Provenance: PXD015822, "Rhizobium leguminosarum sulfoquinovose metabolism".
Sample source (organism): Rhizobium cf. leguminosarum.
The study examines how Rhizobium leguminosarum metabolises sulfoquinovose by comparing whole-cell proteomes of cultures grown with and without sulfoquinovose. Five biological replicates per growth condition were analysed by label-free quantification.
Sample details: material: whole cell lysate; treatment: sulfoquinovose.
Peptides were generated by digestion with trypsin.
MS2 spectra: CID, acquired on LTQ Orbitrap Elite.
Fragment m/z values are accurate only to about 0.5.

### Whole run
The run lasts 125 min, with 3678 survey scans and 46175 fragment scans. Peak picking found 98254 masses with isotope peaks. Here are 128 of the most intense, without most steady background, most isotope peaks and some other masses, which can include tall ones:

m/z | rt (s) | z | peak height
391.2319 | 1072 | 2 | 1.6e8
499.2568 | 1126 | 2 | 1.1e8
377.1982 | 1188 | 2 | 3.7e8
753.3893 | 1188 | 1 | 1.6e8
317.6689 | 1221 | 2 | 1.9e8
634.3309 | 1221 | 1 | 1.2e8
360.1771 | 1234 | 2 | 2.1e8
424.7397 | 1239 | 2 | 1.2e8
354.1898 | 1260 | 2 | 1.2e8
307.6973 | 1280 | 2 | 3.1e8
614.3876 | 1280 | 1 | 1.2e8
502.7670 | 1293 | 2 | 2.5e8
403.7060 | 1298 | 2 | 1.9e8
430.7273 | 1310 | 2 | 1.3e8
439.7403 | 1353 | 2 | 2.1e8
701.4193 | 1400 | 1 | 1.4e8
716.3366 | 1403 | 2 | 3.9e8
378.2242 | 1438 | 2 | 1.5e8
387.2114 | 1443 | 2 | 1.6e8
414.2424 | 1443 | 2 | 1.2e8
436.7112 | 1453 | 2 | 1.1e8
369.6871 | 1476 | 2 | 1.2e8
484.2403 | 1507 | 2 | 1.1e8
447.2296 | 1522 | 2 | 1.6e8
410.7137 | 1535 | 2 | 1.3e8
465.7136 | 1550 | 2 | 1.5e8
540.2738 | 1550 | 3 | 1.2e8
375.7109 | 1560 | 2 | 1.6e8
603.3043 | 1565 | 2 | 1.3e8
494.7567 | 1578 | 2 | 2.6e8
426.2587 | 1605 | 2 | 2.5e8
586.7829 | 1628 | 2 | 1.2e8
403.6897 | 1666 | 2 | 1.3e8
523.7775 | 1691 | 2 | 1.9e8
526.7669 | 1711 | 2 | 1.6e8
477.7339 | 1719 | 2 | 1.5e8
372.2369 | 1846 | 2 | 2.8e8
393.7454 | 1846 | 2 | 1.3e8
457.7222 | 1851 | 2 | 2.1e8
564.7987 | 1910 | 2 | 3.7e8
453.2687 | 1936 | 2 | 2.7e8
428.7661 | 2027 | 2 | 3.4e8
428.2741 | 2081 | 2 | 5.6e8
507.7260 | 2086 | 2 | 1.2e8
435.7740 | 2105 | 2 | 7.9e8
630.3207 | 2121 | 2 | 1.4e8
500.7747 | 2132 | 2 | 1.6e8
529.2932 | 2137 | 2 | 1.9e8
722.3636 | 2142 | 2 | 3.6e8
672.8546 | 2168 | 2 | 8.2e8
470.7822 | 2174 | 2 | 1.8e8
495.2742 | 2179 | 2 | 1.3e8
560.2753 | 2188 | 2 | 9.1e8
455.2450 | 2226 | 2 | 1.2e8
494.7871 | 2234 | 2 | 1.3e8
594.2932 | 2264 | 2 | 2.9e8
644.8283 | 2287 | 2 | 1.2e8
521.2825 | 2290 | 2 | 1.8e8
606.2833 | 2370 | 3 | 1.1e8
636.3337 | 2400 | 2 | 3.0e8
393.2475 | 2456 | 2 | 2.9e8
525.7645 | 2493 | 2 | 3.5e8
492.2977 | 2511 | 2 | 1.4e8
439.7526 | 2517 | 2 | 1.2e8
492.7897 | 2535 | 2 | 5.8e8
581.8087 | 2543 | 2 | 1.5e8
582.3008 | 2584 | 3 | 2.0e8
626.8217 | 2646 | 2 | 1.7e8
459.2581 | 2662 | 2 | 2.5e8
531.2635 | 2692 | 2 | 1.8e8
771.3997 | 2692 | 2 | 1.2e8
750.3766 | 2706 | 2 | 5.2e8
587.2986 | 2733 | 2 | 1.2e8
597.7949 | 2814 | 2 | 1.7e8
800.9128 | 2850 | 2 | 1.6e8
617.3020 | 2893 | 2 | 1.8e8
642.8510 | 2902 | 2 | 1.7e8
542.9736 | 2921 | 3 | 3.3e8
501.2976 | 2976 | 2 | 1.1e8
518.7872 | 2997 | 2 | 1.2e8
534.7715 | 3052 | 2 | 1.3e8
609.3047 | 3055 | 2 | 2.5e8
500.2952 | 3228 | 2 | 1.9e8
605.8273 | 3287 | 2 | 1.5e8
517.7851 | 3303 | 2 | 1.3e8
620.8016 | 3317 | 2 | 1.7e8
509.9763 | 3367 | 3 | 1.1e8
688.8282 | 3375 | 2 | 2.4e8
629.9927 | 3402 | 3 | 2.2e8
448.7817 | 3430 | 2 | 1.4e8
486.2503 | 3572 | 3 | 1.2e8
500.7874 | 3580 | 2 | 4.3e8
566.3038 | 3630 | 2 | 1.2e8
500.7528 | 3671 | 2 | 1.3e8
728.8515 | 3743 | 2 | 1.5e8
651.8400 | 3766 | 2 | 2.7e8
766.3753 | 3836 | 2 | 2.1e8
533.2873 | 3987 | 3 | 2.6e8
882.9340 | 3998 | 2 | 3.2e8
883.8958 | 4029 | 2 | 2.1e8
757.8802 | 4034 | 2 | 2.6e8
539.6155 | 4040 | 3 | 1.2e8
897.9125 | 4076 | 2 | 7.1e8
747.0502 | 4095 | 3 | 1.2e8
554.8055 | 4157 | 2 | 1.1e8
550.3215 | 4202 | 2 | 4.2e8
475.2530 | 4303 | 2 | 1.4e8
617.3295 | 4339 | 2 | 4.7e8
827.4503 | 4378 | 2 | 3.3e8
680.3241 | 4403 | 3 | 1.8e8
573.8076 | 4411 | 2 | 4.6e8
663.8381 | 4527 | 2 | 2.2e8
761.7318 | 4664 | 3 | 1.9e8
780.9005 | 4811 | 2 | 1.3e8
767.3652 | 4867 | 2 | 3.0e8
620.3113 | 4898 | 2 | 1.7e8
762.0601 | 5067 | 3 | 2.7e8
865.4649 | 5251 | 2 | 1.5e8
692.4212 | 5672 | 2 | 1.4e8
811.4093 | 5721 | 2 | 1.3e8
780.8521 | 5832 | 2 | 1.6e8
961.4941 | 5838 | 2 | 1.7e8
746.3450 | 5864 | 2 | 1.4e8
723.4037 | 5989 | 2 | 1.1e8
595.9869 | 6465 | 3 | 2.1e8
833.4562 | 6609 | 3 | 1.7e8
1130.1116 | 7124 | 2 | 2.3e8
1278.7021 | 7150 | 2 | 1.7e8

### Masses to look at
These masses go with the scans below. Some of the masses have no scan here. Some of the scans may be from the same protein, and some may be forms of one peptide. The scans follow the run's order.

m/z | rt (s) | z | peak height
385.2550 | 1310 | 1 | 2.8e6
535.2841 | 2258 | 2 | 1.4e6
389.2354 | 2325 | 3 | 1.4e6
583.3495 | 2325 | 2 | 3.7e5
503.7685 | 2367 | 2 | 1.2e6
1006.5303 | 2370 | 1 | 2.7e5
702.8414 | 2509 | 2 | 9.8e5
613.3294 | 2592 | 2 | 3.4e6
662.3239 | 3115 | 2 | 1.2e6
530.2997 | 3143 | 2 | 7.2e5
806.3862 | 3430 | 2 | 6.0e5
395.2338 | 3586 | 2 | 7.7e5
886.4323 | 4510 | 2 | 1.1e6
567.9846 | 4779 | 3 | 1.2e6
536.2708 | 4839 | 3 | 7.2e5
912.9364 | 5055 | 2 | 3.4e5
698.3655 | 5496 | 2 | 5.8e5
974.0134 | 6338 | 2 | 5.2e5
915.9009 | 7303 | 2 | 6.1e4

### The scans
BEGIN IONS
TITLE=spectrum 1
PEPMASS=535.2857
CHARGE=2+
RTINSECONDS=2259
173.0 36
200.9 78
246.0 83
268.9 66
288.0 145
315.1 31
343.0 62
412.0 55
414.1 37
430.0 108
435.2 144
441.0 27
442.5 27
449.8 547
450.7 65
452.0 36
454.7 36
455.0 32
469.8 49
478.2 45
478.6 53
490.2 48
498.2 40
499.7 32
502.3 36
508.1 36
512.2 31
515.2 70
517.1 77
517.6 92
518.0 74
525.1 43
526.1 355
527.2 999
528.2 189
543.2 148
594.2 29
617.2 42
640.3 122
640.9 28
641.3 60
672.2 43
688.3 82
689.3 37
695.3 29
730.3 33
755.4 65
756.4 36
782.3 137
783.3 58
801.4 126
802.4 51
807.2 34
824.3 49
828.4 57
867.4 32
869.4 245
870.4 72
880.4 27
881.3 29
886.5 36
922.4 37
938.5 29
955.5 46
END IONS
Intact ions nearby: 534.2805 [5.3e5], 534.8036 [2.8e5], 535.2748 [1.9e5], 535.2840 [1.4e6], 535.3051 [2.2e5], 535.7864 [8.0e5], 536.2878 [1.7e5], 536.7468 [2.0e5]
Proposed peptide: AENDLPAIAR
Estimated probability: 99%
From: Mannonate dehydratase (uxuA, A0A7Y2R492, Rhizobium laguerreae)
Identified fragments:
* 173.0 = a2
* 246.0 = y2
* 315.1 = b3
* 412.0 = b4-H2O
* 430.0 = b4
* 435.2 = y8++
* 499.7 = y9++
* 515.2 = a5
* 525.1 = b5-H2O
* 526.1 = prec-H2O++
* 527.2 = y5
* 528.2 = y5 iso1
* 543.2 = b5
* 640.3 = y6
* 755.4 = y7
* 756.4 = y7 iso1
* 807.2 = b8-NH3
* 824.3 = b8
* 867.4 = a9
* 869.4 = y8
* 870.4 = y8 iso1

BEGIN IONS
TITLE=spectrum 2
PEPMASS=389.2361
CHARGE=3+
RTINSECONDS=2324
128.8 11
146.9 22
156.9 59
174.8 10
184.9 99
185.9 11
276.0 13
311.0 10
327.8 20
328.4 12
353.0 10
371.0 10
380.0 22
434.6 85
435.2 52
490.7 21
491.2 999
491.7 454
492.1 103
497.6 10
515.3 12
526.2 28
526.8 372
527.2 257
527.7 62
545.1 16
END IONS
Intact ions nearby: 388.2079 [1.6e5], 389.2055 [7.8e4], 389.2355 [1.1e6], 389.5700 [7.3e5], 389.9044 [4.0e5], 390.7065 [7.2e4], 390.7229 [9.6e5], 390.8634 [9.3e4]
Proposed peptide: IALVSHADVIK
Estimated probability: 99%
From: Histidine phosphatase family protein (HLI17_29810, A0A7Y2RAI0, Rhizobium laguerreae)
Identified fragments:
* 146.9 = y1
* 156.9 = a2
* 184.9 = b2
* 327.8 = y9+++
* 434.6 = y8++
* 491.2 = y9++
* 526.8 = y10++

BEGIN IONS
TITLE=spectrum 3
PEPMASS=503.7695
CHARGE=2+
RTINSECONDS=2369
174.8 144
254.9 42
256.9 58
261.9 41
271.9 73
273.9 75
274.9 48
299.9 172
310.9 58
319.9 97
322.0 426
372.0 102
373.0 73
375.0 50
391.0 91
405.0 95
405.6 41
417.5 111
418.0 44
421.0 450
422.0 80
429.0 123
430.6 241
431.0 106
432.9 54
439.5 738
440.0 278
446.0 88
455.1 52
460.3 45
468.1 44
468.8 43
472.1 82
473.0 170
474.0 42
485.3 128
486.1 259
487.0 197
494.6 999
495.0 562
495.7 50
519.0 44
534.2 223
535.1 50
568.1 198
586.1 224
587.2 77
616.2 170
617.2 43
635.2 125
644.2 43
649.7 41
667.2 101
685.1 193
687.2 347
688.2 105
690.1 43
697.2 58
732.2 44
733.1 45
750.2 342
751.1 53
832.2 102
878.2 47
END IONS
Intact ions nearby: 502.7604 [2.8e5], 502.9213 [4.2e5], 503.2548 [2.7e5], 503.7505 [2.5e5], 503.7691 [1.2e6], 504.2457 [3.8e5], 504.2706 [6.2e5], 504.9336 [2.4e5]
Proposed peptide: GAQDTIVFR
Estimated probability: 99%
From: Mannonate dehydratase (uxuA, A0A7Y2R492, Rhizobium laguerreae)
Identified fragments:
* 174.8 = y1
* 256.9 = b3
* 322.0 = y2
* 372.0 = b4
* 421.0 = y3
* 422.0 = y3 iso1
* 439.5 = y7++
* 455.1 = b5-H2O
* 473.0 = b5
* 474.0 = b5 iso1
* 494.6 = prec-H2O++
* 534.2 = y4
* 535.1 = y4 iso1
* 568.1 = b6-H2O
* 586.1 = b6
* 587.2 = b6 iso1
* 635.2 = y5
* 667.2 = b7-H2O
* 685.1 = b7
* 732.2 = y6-H2O
* 750.2 = y6
* 751.1 = y6 iso1
* 832.2 = b8
* 878.2 = y7

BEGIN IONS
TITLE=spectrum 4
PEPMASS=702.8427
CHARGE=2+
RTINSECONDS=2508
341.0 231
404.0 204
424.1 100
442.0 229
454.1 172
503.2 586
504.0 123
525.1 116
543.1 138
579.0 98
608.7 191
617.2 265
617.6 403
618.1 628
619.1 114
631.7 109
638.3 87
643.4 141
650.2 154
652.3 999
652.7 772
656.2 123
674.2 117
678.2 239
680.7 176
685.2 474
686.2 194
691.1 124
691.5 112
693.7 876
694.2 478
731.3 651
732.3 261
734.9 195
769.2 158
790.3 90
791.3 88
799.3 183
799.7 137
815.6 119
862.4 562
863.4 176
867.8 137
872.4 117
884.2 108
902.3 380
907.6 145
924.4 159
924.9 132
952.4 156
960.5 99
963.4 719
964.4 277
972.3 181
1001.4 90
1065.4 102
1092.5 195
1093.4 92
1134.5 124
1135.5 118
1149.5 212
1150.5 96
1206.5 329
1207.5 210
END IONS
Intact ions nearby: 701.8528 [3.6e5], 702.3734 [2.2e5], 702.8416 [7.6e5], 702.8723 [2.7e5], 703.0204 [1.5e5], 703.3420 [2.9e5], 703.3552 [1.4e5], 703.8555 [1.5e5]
Proposed peptide: TPGGETMLDVQTR
Estimated probability: 99%
From: Histidine phosphatase family protein (HLI17_29810, A0A7Y2RAI0, Rhizobium laguerreae)
Identified fragments:
* 404.0 = y3
* 424.1 = b5-H2O
* 442.0 = b5
* 503.2 = y4
* 504.0 = y4 iso1
* 525.1 = b6-H2O
* 543.1 = b6
* 618.1 = y5
* 619.1 = y5 iso1
* 652.3 = y12++
* 656.2 = b7-H2O
* 674.2 = b7
* 693.7 = prec-H2O++
* 731.3 = y6
* 732.3 = y6 iso1
* 769.2 = b8-H2O
* 862.4 = y7
* 863.4 = y7 iso1
* 884.2 = b9-H2O
* 902.3 = b9
* 963.4 = y8
* 964.4 = y8 iso1
* 1001.4 = b10
* 1092.5 = y9
* 1093.4 = y9 iso1
* 1149.5 = y10
* 1150.5 = y10 iso1
* 1206.5 = y11
* 1207.5 = y11 iso1

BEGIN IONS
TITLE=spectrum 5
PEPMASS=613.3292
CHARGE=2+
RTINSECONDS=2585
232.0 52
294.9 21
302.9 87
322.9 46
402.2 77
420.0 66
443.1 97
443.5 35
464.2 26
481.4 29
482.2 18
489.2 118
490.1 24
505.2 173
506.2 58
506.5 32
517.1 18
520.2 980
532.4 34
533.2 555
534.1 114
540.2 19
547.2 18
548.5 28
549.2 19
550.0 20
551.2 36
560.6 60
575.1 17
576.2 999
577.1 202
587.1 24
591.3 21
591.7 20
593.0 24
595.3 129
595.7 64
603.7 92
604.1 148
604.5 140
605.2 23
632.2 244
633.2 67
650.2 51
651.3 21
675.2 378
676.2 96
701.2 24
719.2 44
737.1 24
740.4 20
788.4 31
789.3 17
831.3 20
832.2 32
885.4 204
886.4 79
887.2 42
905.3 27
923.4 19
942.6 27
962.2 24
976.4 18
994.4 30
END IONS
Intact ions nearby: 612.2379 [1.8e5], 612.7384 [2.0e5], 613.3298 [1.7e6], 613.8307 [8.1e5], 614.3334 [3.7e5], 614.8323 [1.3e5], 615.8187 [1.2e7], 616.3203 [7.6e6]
Proposed peptide: EGPGPLVSSVAGR
Estimated probability: 99%
From: Universal stress family protein (A4A59_11070, A0A154INX2, Rhizobium leguminosarum)
Identified fragments:
* 232.0 = y2
* 302.9 = y3
* 322.9 = b4-H2O
* 402.2 = y4
* 420.0 = b5-H2O
* 443.1 = y9++
* 489.2 = y5
* 490.1 = y5 iso1
* 520.2 = y11++
* 533.2 = b6-H2O
* 534.1 = b6-H2O iso1
* 551.2 = b6
* 576.2 = y6
* 577.1 = y6 iso1
* 604.1 = prec-H2O++
* 632.2 = b7-H2O
* 633.2 = b7-H2O iso1
* 650.2 = b7
* 651.3 = b7 iso1
* 675.2 = y7
* 676.2 = y7 iso1
* 719.2 = b8-H2O
* 788.4 = y8
* 789.3 = y8 iso1
* 885.4 = y9
* 886.4 = y9 iso1
* 905.3 = b10-H2O
* 923.4 = b10
* 976.4 = b11-H2O
* 994.4 = b11

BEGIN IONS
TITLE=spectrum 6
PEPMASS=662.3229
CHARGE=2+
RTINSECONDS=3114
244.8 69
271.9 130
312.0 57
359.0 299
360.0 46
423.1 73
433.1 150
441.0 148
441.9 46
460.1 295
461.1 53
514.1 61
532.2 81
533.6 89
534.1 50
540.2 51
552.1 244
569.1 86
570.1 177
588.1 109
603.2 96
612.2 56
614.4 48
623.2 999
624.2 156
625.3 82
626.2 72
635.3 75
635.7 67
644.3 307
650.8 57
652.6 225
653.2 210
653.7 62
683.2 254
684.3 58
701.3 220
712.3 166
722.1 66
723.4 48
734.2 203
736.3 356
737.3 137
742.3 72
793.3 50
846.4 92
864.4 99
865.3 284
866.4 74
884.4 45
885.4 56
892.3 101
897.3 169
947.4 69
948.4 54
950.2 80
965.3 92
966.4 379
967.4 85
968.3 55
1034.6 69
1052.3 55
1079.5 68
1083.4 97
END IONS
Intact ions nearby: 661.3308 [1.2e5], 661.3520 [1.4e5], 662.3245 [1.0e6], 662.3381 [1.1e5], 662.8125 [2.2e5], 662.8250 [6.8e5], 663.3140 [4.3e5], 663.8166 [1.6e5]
Proposed peptide: EDITEIYTSPR
Estimated probability: 99%
From: Histidine phosphatase family protein (HLI17_29810, A0A7Y2RAI0, Rhizobium laguerreae)
Identified fragments:
* 244.8 = b2
* 359.0 = y3
* 360.0 = y3 iso1
* 433.1 = y7++
* 441.0 = b4-H2O
* 441.9 = b4-H2O iso1
* 460.1 = y4
* 461.1 = y4 iso1
* 540.2 = y9++
* 570.1 = b5-H2O
* 588.1 = b5
* 623.2 = y5
* 624.2 = y5 iso1
* 653.2 = prec-H2O++
* 683.2 = b6-H2O
* 701.3 = b6
* 736.3 = y6
* 737.3 = y6 iso1
* 846.4 = b7-H2O
* 864.4 = b7
* 865.3 = y7
* 866.4 = y7 iso1
* 947.4 = b8-H2O
* 965.3 = b8
* 966.4 = y8
* 967.4 = y8 iso1
* 1052.3 = b9
* 1079.5 = y9

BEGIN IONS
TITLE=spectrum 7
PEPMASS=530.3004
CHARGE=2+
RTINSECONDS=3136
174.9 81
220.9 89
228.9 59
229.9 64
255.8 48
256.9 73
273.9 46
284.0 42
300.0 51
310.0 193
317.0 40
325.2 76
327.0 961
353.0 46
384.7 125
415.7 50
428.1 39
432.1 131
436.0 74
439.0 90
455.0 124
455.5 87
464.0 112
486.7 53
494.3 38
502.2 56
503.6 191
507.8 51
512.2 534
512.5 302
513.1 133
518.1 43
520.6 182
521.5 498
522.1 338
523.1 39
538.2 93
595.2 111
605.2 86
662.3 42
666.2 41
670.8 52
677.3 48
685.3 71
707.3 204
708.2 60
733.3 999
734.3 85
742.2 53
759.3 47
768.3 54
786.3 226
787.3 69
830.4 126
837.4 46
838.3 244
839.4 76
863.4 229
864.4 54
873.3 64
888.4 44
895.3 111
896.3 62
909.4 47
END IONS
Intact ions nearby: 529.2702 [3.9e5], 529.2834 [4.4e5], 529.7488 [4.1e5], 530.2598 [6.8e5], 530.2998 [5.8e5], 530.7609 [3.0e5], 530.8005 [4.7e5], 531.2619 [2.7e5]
Proposed peptide: GILHALGAPPN
Estimated probability: 75%
From: Mannonate dehydratase (uxuA, A0A7Y2R492, Rhizobium laguerreae), if the peptide is right
Identified fragments:
* 229.9 = y2
* 284.0 = b3
* 310.0 = y3-NH3
* 327.0 = y3
* 455.0 = y5
* 521.5 = prec-H2O++
* 522.1 = prec-NH3++
* 605.2 = b6
* 662.3 = b7
* 733.3 = b8
* 734.3 = b8 iso1
* 759.3 = y8-NH3
* 830.4 = b9
* 909.4 = b10-H2O

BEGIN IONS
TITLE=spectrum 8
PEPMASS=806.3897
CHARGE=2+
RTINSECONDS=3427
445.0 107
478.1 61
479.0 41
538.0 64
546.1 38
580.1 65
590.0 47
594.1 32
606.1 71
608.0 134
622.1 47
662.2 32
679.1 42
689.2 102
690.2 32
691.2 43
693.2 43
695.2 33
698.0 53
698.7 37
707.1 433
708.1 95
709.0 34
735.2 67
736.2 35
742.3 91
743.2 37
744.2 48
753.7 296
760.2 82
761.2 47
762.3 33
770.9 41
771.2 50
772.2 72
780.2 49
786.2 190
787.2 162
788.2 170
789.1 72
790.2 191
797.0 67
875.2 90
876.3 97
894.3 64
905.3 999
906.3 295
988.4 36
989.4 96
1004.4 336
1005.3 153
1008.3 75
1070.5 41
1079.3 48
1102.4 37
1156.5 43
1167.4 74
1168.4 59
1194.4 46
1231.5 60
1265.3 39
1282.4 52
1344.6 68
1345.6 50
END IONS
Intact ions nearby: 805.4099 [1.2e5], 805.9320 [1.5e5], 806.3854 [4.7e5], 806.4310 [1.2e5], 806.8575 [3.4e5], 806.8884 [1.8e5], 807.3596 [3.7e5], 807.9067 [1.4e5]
Proposed peptide: TDLDYVTPTGATAMR
Estimated probability: 99%
From: a variant or close relative of Mannonate dehydratase (uxuA, A0A7Y2R492, Rhizobium laguerreae)
Identified fragments:
* 445.0 = b4
* 478.1 = y4
* 580.1 = a5
* 590.0 = b5-H2O
* 606.1 = y6
* 608.0 = b5
* 679.1 = a6
* 689.2 = b6-H2O or y7-H2O
* 707.1 = b6 or y7
* 780.2 = a7
* 786.2 = y8-H2O
* 790.2 = b7-H2O
* 905.3 = y9
* 906.3 = y9 iso1
* 1004.4 = y10
* 1005.3 = y10 iso1
* 1167.4 = y11
* 1168.4 = y11 iso1
* 1265.3 = y12-NH3
* 1282.4 = y12

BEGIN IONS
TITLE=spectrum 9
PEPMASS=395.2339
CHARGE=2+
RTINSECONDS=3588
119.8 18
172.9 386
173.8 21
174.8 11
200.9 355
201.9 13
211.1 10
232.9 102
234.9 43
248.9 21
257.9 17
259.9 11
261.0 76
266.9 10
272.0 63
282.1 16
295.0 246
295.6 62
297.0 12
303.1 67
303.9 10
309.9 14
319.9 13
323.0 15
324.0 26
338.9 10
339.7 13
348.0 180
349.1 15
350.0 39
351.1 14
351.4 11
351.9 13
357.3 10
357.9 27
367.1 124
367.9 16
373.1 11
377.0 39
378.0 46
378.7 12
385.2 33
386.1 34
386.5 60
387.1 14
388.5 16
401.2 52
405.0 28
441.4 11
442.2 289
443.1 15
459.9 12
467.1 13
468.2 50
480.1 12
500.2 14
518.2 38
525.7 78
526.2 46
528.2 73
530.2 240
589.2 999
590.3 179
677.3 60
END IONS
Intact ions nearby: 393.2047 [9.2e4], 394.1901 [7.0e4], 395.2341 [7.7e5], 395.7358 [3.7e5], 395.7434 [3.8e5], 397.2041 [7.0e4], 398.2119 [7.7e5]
Proposed peptide: SLFGLPR
Estimated probability: 99%
From: Mannonate dehydratase (uxuA, A0A7Y2R492, Rhizobium laguerreae)
Identified fragments:
* 172.9 = a2
* 200.9 = b2
* 272.0 = y2
* 295.0 = y5++
* 348.0 = b3
* 367.1 = y3-H2O
* 385.2 = y3
* 386.1 = prec-H2O++
* 405.0 = b4
* 442.2 = y4
* 443.1 = y4 iso1
* 518.2 = b5
* 589.2 = y5
* 590.3 = y5 iso1

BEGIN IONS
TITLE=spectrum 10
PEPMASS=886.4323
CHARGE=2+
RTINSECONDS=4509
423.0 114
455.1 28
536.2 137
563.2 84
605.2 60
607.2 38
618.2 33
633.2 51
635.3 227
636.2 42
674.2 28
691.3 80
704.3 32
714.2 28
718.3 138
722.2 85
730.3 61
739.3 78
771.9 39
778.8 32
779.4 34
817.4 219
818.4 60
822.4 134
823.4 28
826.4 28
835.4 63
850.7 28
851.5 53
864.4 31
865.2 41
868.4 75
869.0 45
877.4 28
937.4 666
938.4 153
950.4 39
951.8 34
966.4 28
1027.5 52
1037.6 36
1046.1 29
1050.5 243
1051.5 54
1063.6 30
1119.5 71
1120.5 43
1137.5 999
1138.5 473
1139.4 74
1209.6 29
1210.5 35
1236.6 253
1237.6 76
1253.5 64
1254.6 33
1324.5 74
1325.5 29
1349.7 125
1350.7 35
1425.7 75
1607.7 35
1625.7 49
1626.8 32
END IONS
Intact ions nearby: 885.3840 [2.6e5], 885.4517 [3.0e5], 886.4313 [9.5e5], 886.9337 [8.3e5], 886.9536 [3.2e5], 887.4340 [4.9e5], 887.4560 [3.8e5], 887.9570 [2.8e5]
Proposed peptide: none found

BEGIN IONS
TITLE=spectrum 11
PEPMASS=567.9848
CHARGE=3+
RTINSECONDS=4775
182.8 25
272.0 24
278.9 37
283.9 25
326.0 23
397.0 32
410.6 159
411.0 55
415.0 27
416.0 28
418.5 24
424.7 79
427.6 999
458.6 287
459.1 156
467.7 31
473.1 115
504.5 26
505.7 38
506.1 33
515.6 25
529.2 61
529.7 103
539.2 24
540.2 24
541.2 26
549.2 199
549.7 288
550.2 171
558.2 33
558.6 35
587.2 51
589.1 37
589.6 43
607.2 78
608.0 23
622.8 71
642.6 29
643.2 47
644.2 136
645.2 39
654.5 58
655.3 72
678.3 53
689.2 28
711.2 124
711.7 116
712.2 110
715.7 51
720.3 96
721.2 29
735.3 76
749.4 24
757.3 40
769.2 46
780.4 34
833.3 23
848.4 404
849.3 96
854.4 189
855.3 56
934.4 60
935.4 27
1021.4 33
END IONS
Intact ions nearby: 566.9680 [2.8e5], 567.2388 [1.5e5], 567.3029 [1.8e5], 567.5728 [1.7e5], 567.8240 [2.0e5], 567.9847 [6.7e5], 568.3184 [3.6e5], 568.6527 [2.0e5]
Proposed peptide: AAVSHVLGLPIDAWPR
Estimated probability: 99%
From: a variant or close relative of Histidine phosphatase family protein (HLI17_29810, A0A7Y2RAI0, Rhizobium laguerreae)
Identified fragments:
* 272.0 = y2
* 424.7 = b9++
* 427.6 = y7++
* 458.6 = y12+++
* 473.1 = b10++
* 529.2 = y4
* 529.7 = b11++
* 587.2 = b12++
* 622.8 = b13++
* 644.2 = y5
* 645.2 = y5 iso1
* 678.3 = b7
* 735.3 = b8
* 757.3 = y6
* 780.4 = y14++
* 848.4 = b9
* 849.3 = b9 iso1
* 854.4 = y7
* 855.3 = y7 iso1

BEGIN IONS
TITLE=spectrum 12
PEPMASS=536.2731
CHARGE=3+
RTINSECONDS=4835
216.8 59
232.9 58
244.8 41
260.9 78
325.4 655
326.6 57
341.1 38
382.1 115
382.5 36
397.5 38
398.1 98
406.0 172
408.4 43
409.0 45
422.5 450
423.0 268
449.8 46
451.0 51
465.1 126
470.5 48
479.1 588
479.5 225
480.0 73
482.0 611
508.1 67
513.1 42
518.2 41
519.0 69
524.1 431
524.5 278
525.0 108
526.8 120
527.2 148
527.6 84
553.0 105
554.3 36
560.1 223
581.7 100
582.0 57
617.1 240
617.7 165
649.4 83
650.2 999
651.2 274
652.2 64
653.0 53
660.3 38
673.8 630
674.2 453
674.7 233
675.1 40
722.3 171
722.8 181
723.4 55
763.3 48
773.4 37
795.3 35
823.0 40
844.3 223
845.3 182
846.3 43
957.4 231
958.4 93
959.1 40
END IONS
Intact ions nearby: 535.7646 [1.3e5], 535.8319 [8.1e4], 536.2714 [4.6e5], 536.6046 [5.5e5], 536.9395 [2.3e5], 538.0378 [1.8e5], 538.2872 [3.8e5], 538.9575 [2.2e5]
Proposed peptide: YPLADFHLPFGSSR
Estimated probability: 99%
From: Thiamine diphosphokinase (A4A59_022420, A0ACD5F3J3, Rhizobium leguminosarum)
Identified fragments:
* 325.4 = y6++
* 382.1 = y7++
* 406.0 = y4
* 422.5 = b7++
* 479.1 = b8++
* 482.0 = y13+++
* 524.1 = y9++
* 560.1 = b5
* 581.7 = y10++
* 617.1 = y11++
* 650.2 = y6
* 651.2 = y6 iso1
* 673.8 = y12++
* 722.8 = y13++
* 763.3 = y7
* 844.3 = b7
* 957.4 = b8
* 958.4 = b8 iso1

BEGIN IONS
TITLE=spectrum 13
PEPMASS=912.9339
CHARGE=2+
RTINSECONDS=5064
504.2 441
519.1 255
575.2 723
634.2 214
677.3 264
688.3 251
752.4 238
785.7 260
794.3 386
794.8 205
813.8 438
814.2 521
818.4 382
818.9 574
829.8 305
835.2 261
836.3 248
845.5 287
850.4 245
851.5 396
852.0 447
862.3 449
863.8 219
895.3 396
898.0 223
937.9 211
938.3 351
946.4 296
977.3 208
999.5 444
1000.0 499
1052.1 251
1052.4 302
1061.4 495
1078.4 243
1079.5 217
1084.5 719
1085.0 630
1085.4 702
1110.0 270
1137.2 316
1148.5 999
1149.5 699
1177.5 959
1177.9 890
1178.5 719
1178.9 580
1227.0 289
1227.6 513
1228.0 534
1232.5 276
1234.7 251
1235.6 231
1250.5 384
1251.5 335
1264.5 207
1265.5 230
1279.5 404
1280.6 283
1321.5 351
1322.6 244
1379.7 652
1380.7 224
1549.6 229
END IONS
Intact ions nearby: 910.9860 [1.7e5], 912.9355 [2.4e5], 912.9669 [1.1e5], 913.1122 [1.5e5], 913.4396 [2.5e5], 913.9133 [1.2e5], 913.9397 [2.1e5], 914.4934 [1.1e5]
Proposed peptide: VVFEAMSDEEIADITR
Estimated probability: 99%
From: Mannonate dehydratase (uxuA, A0A7Y2R492, Rhizobium laguerreae)
Identified fragments:
* 504.2 = y4
* 575.2 = y5
* 677.3 = b6
* 688.3 = y6
* 813.8 = y14++
* 863.8 = y15++
* 946.4 = y8
* 1061.4 = y9
* 1148.5 = y10
* 1149.5 = y10 iso1
* 1232.5 = b11-H2O
* 1250.5 = b11
* 1251.5 = b11 iso1
* 1279.5 = y11
* 1280.6 = y11 iso1
* 1321.5 = b12
* 1322.6 = b12 iso1
* 1549.6 = b14

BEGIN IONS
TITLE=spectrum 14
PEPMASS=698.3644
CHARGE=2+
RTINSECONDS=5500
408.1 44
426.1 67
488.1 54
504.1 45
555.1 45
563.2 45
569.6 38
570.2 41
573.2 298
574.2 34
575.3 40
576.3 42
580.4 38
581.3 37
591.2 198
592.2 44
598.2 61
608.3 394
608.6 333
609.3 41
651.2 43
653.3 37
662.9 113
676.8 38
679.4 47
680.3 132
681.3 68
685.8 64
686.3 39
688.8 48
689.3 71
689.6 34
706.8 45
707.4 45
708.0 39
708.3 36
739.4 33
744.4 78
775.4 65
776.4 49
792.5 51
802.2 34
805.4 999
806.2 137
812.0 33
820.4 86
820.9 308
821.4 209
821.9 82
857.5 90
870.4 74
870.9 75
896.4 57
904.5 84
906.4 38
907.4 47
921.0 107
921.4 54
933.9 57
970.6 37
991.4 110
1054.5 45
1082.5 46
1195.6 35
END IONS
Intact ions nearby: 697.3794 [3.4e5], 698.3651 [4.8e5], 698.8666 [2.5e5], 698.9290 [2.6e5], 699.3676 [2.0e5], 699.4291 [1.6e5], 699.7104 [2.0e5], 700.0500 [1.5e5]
Proposed peptide: GSLFSVPGFSELR
Estimated probability: 99%
From: Thiamine diphosphokinase (A4A59_022420, A0ACD5F3J3, Rhizobium leguminosarum)
Identified fragments:
* 504.1 = y4
* 573.2 = b6-H2O
* 574.2 = b6-H2O iso1
* 591.2 = b6
* 592.2 = b6 iso1
* 651.2 = y5
* 805.4 = y7
* 806.2 = y7 iso1
* 904.5 = y8
* 991.4 = y9

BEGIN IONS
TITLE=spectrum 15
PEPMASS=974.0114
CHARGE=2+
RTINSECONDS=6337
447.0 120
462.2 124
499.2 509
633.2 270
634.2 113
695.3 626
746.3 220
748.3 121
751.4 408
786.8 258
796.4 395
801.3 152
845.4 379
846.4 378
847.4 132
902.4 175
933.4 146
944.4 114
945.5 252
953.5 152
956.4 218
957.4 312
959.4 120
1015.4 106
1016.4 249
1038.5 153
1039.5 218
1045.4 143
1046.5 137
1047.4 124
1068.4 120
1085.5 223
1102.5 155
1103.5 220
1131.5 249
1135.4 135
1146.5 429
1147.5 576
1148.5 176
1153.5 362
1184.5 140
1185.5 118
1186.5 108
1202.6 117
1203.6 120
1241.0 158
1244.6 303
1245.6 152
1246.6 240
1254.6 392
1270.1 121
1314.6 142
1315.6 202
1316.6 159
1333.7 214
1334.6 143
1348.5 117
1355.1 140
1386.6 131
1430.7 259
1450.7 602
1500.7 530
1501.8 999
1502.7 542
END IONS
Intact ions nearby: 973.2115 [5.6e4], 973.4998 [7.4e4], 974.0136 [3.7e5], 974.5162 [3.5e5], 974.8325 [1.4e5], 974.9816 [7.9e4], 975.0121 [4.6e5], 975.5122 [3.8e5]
Proposed peptide: FDIAPASVTTVVIGDWGAK
Estimated probability: 99%
From: Histidine phosphatase family protein (HLI17_29810, A0A7Y2RAI0, Rhizobium laguerreae)
Identified fragments:
* 633.2 = y6
* 634.2 = y6 iso1
* 746.3 = y7
* 751.4 = y15++
* 801.3 = b8
* 845.4 = y8
* 902.4 = b9
* 944.4 = y9
* 1045.4 = y10
* 1102.5 = b11
* 1146.5 = y11
* 1314.6 = b13
* 1386.6 = y14-NH3
* 1500.7 = y15

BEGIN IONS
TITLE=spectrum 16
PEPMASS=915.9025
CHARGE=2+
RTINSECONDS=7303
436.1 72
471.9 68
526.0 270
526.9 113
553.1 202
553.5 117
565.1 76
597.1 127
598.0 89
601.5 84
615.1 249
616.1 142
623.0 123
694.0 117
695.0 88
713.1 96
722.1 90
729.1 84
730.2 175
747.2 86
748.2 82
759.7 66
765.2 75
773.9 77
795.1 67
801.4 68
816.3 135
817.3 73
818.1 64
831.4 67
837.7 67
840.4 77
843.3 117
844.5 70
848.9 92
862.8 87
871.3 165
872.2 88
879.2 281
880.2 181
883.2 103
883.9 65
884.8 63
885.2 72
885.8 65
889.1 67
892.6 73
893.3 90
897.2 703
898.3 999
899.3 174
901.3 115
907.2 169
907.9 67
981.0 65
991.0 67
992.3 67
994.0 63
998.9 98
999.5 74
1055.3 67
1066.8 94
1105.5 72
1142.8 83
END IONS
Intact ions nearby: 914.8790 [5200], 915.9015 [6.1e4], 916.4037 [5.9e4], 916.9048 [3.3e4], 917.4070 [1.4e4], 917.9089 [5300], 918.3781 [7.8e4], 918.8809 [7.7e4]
Proposed peptide: unassigned

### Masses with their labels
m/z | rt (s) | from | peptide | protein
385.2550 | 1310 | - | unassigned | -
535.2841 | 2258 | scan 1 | AENDLPAIAR | uxuA
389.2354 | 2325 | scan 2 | IALVSHADVIK | Histidine phosphatase family protein (A0A7Y2RAI0)
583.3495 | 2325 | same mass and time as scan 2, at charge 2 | IALVSHADVIK | Histidine phosphatase family protein (A0A7Y2RAI0)
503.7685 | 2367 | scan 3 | GAQDTIVFR | uxuA
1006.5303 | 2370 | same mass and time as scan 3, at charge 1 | GAQDTIVFR | uxuA
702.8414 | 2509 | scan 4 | TPGGETMLDVQTR | Histidine phosphatase family protein (A0A7Y2RAI0)
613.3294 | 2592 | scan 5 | EGPGPLVSSVAGR | Universal stress family protein (A0A154INX2)
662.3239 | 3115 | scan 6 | EDITEIYTSPR | Histidine phosphatase family protein (A0A7Y2RAI0)
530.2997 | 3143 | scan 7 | GILHALGAPPN (uncertain) | uxuA, if the peptide is right
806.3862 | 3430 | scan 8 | TDLDYVTPTGATAMR | a variant or close relative of uxuA
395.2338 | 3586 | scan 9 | SLFGLPR | uxuA
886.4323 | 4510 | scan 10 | unassigned | -
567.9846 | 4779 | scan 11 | AAVSHVLGLPIDAWPR | a variant or close relative of Histidine phosphatase family protein (A0A7Y2RAI0)
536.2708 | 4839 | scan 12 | YPLADFHLPFGSSR | Thiamine diphosphokinase (A0ACD5F3J3)
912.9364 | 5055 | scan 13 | VVFEAMSDEEIADITR | uxuA
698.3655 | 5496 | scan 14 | GSLFSVPGFSELR | Thiamine diphosphokinase (A0ACD5F3J3)
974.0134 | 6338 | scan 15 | FDIAPASVTTVVIGDWGAK | Histidine phosphatase family protein (A0A7Y2RAI0)
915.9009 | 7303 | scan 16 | unassigned | -

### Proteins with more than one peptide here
- Scans 1, 3, 8, 9 and 13: 5 peptides of Mannonate dehydratase (uxuA, A0A7Y2R492, Rhizobium laguerreae) or of its close relatives. Scan 7 may belong here too.
- Scans 2, 4, 6, 11 and 15: 5 peptides of Histidine phosphatase family protein (HLI17_29810, A0A7Y2RAI0, Rhizobium laguerreae) or of its close relatives.
- Scans 12 and 14: 2 peptides of Thiamine diphosphokinase (A4A59_022420, A0ACD5F3J3, Rhizobium leguminosarum). These scans cover residues 153-165 and 174-187 of its 218 residues.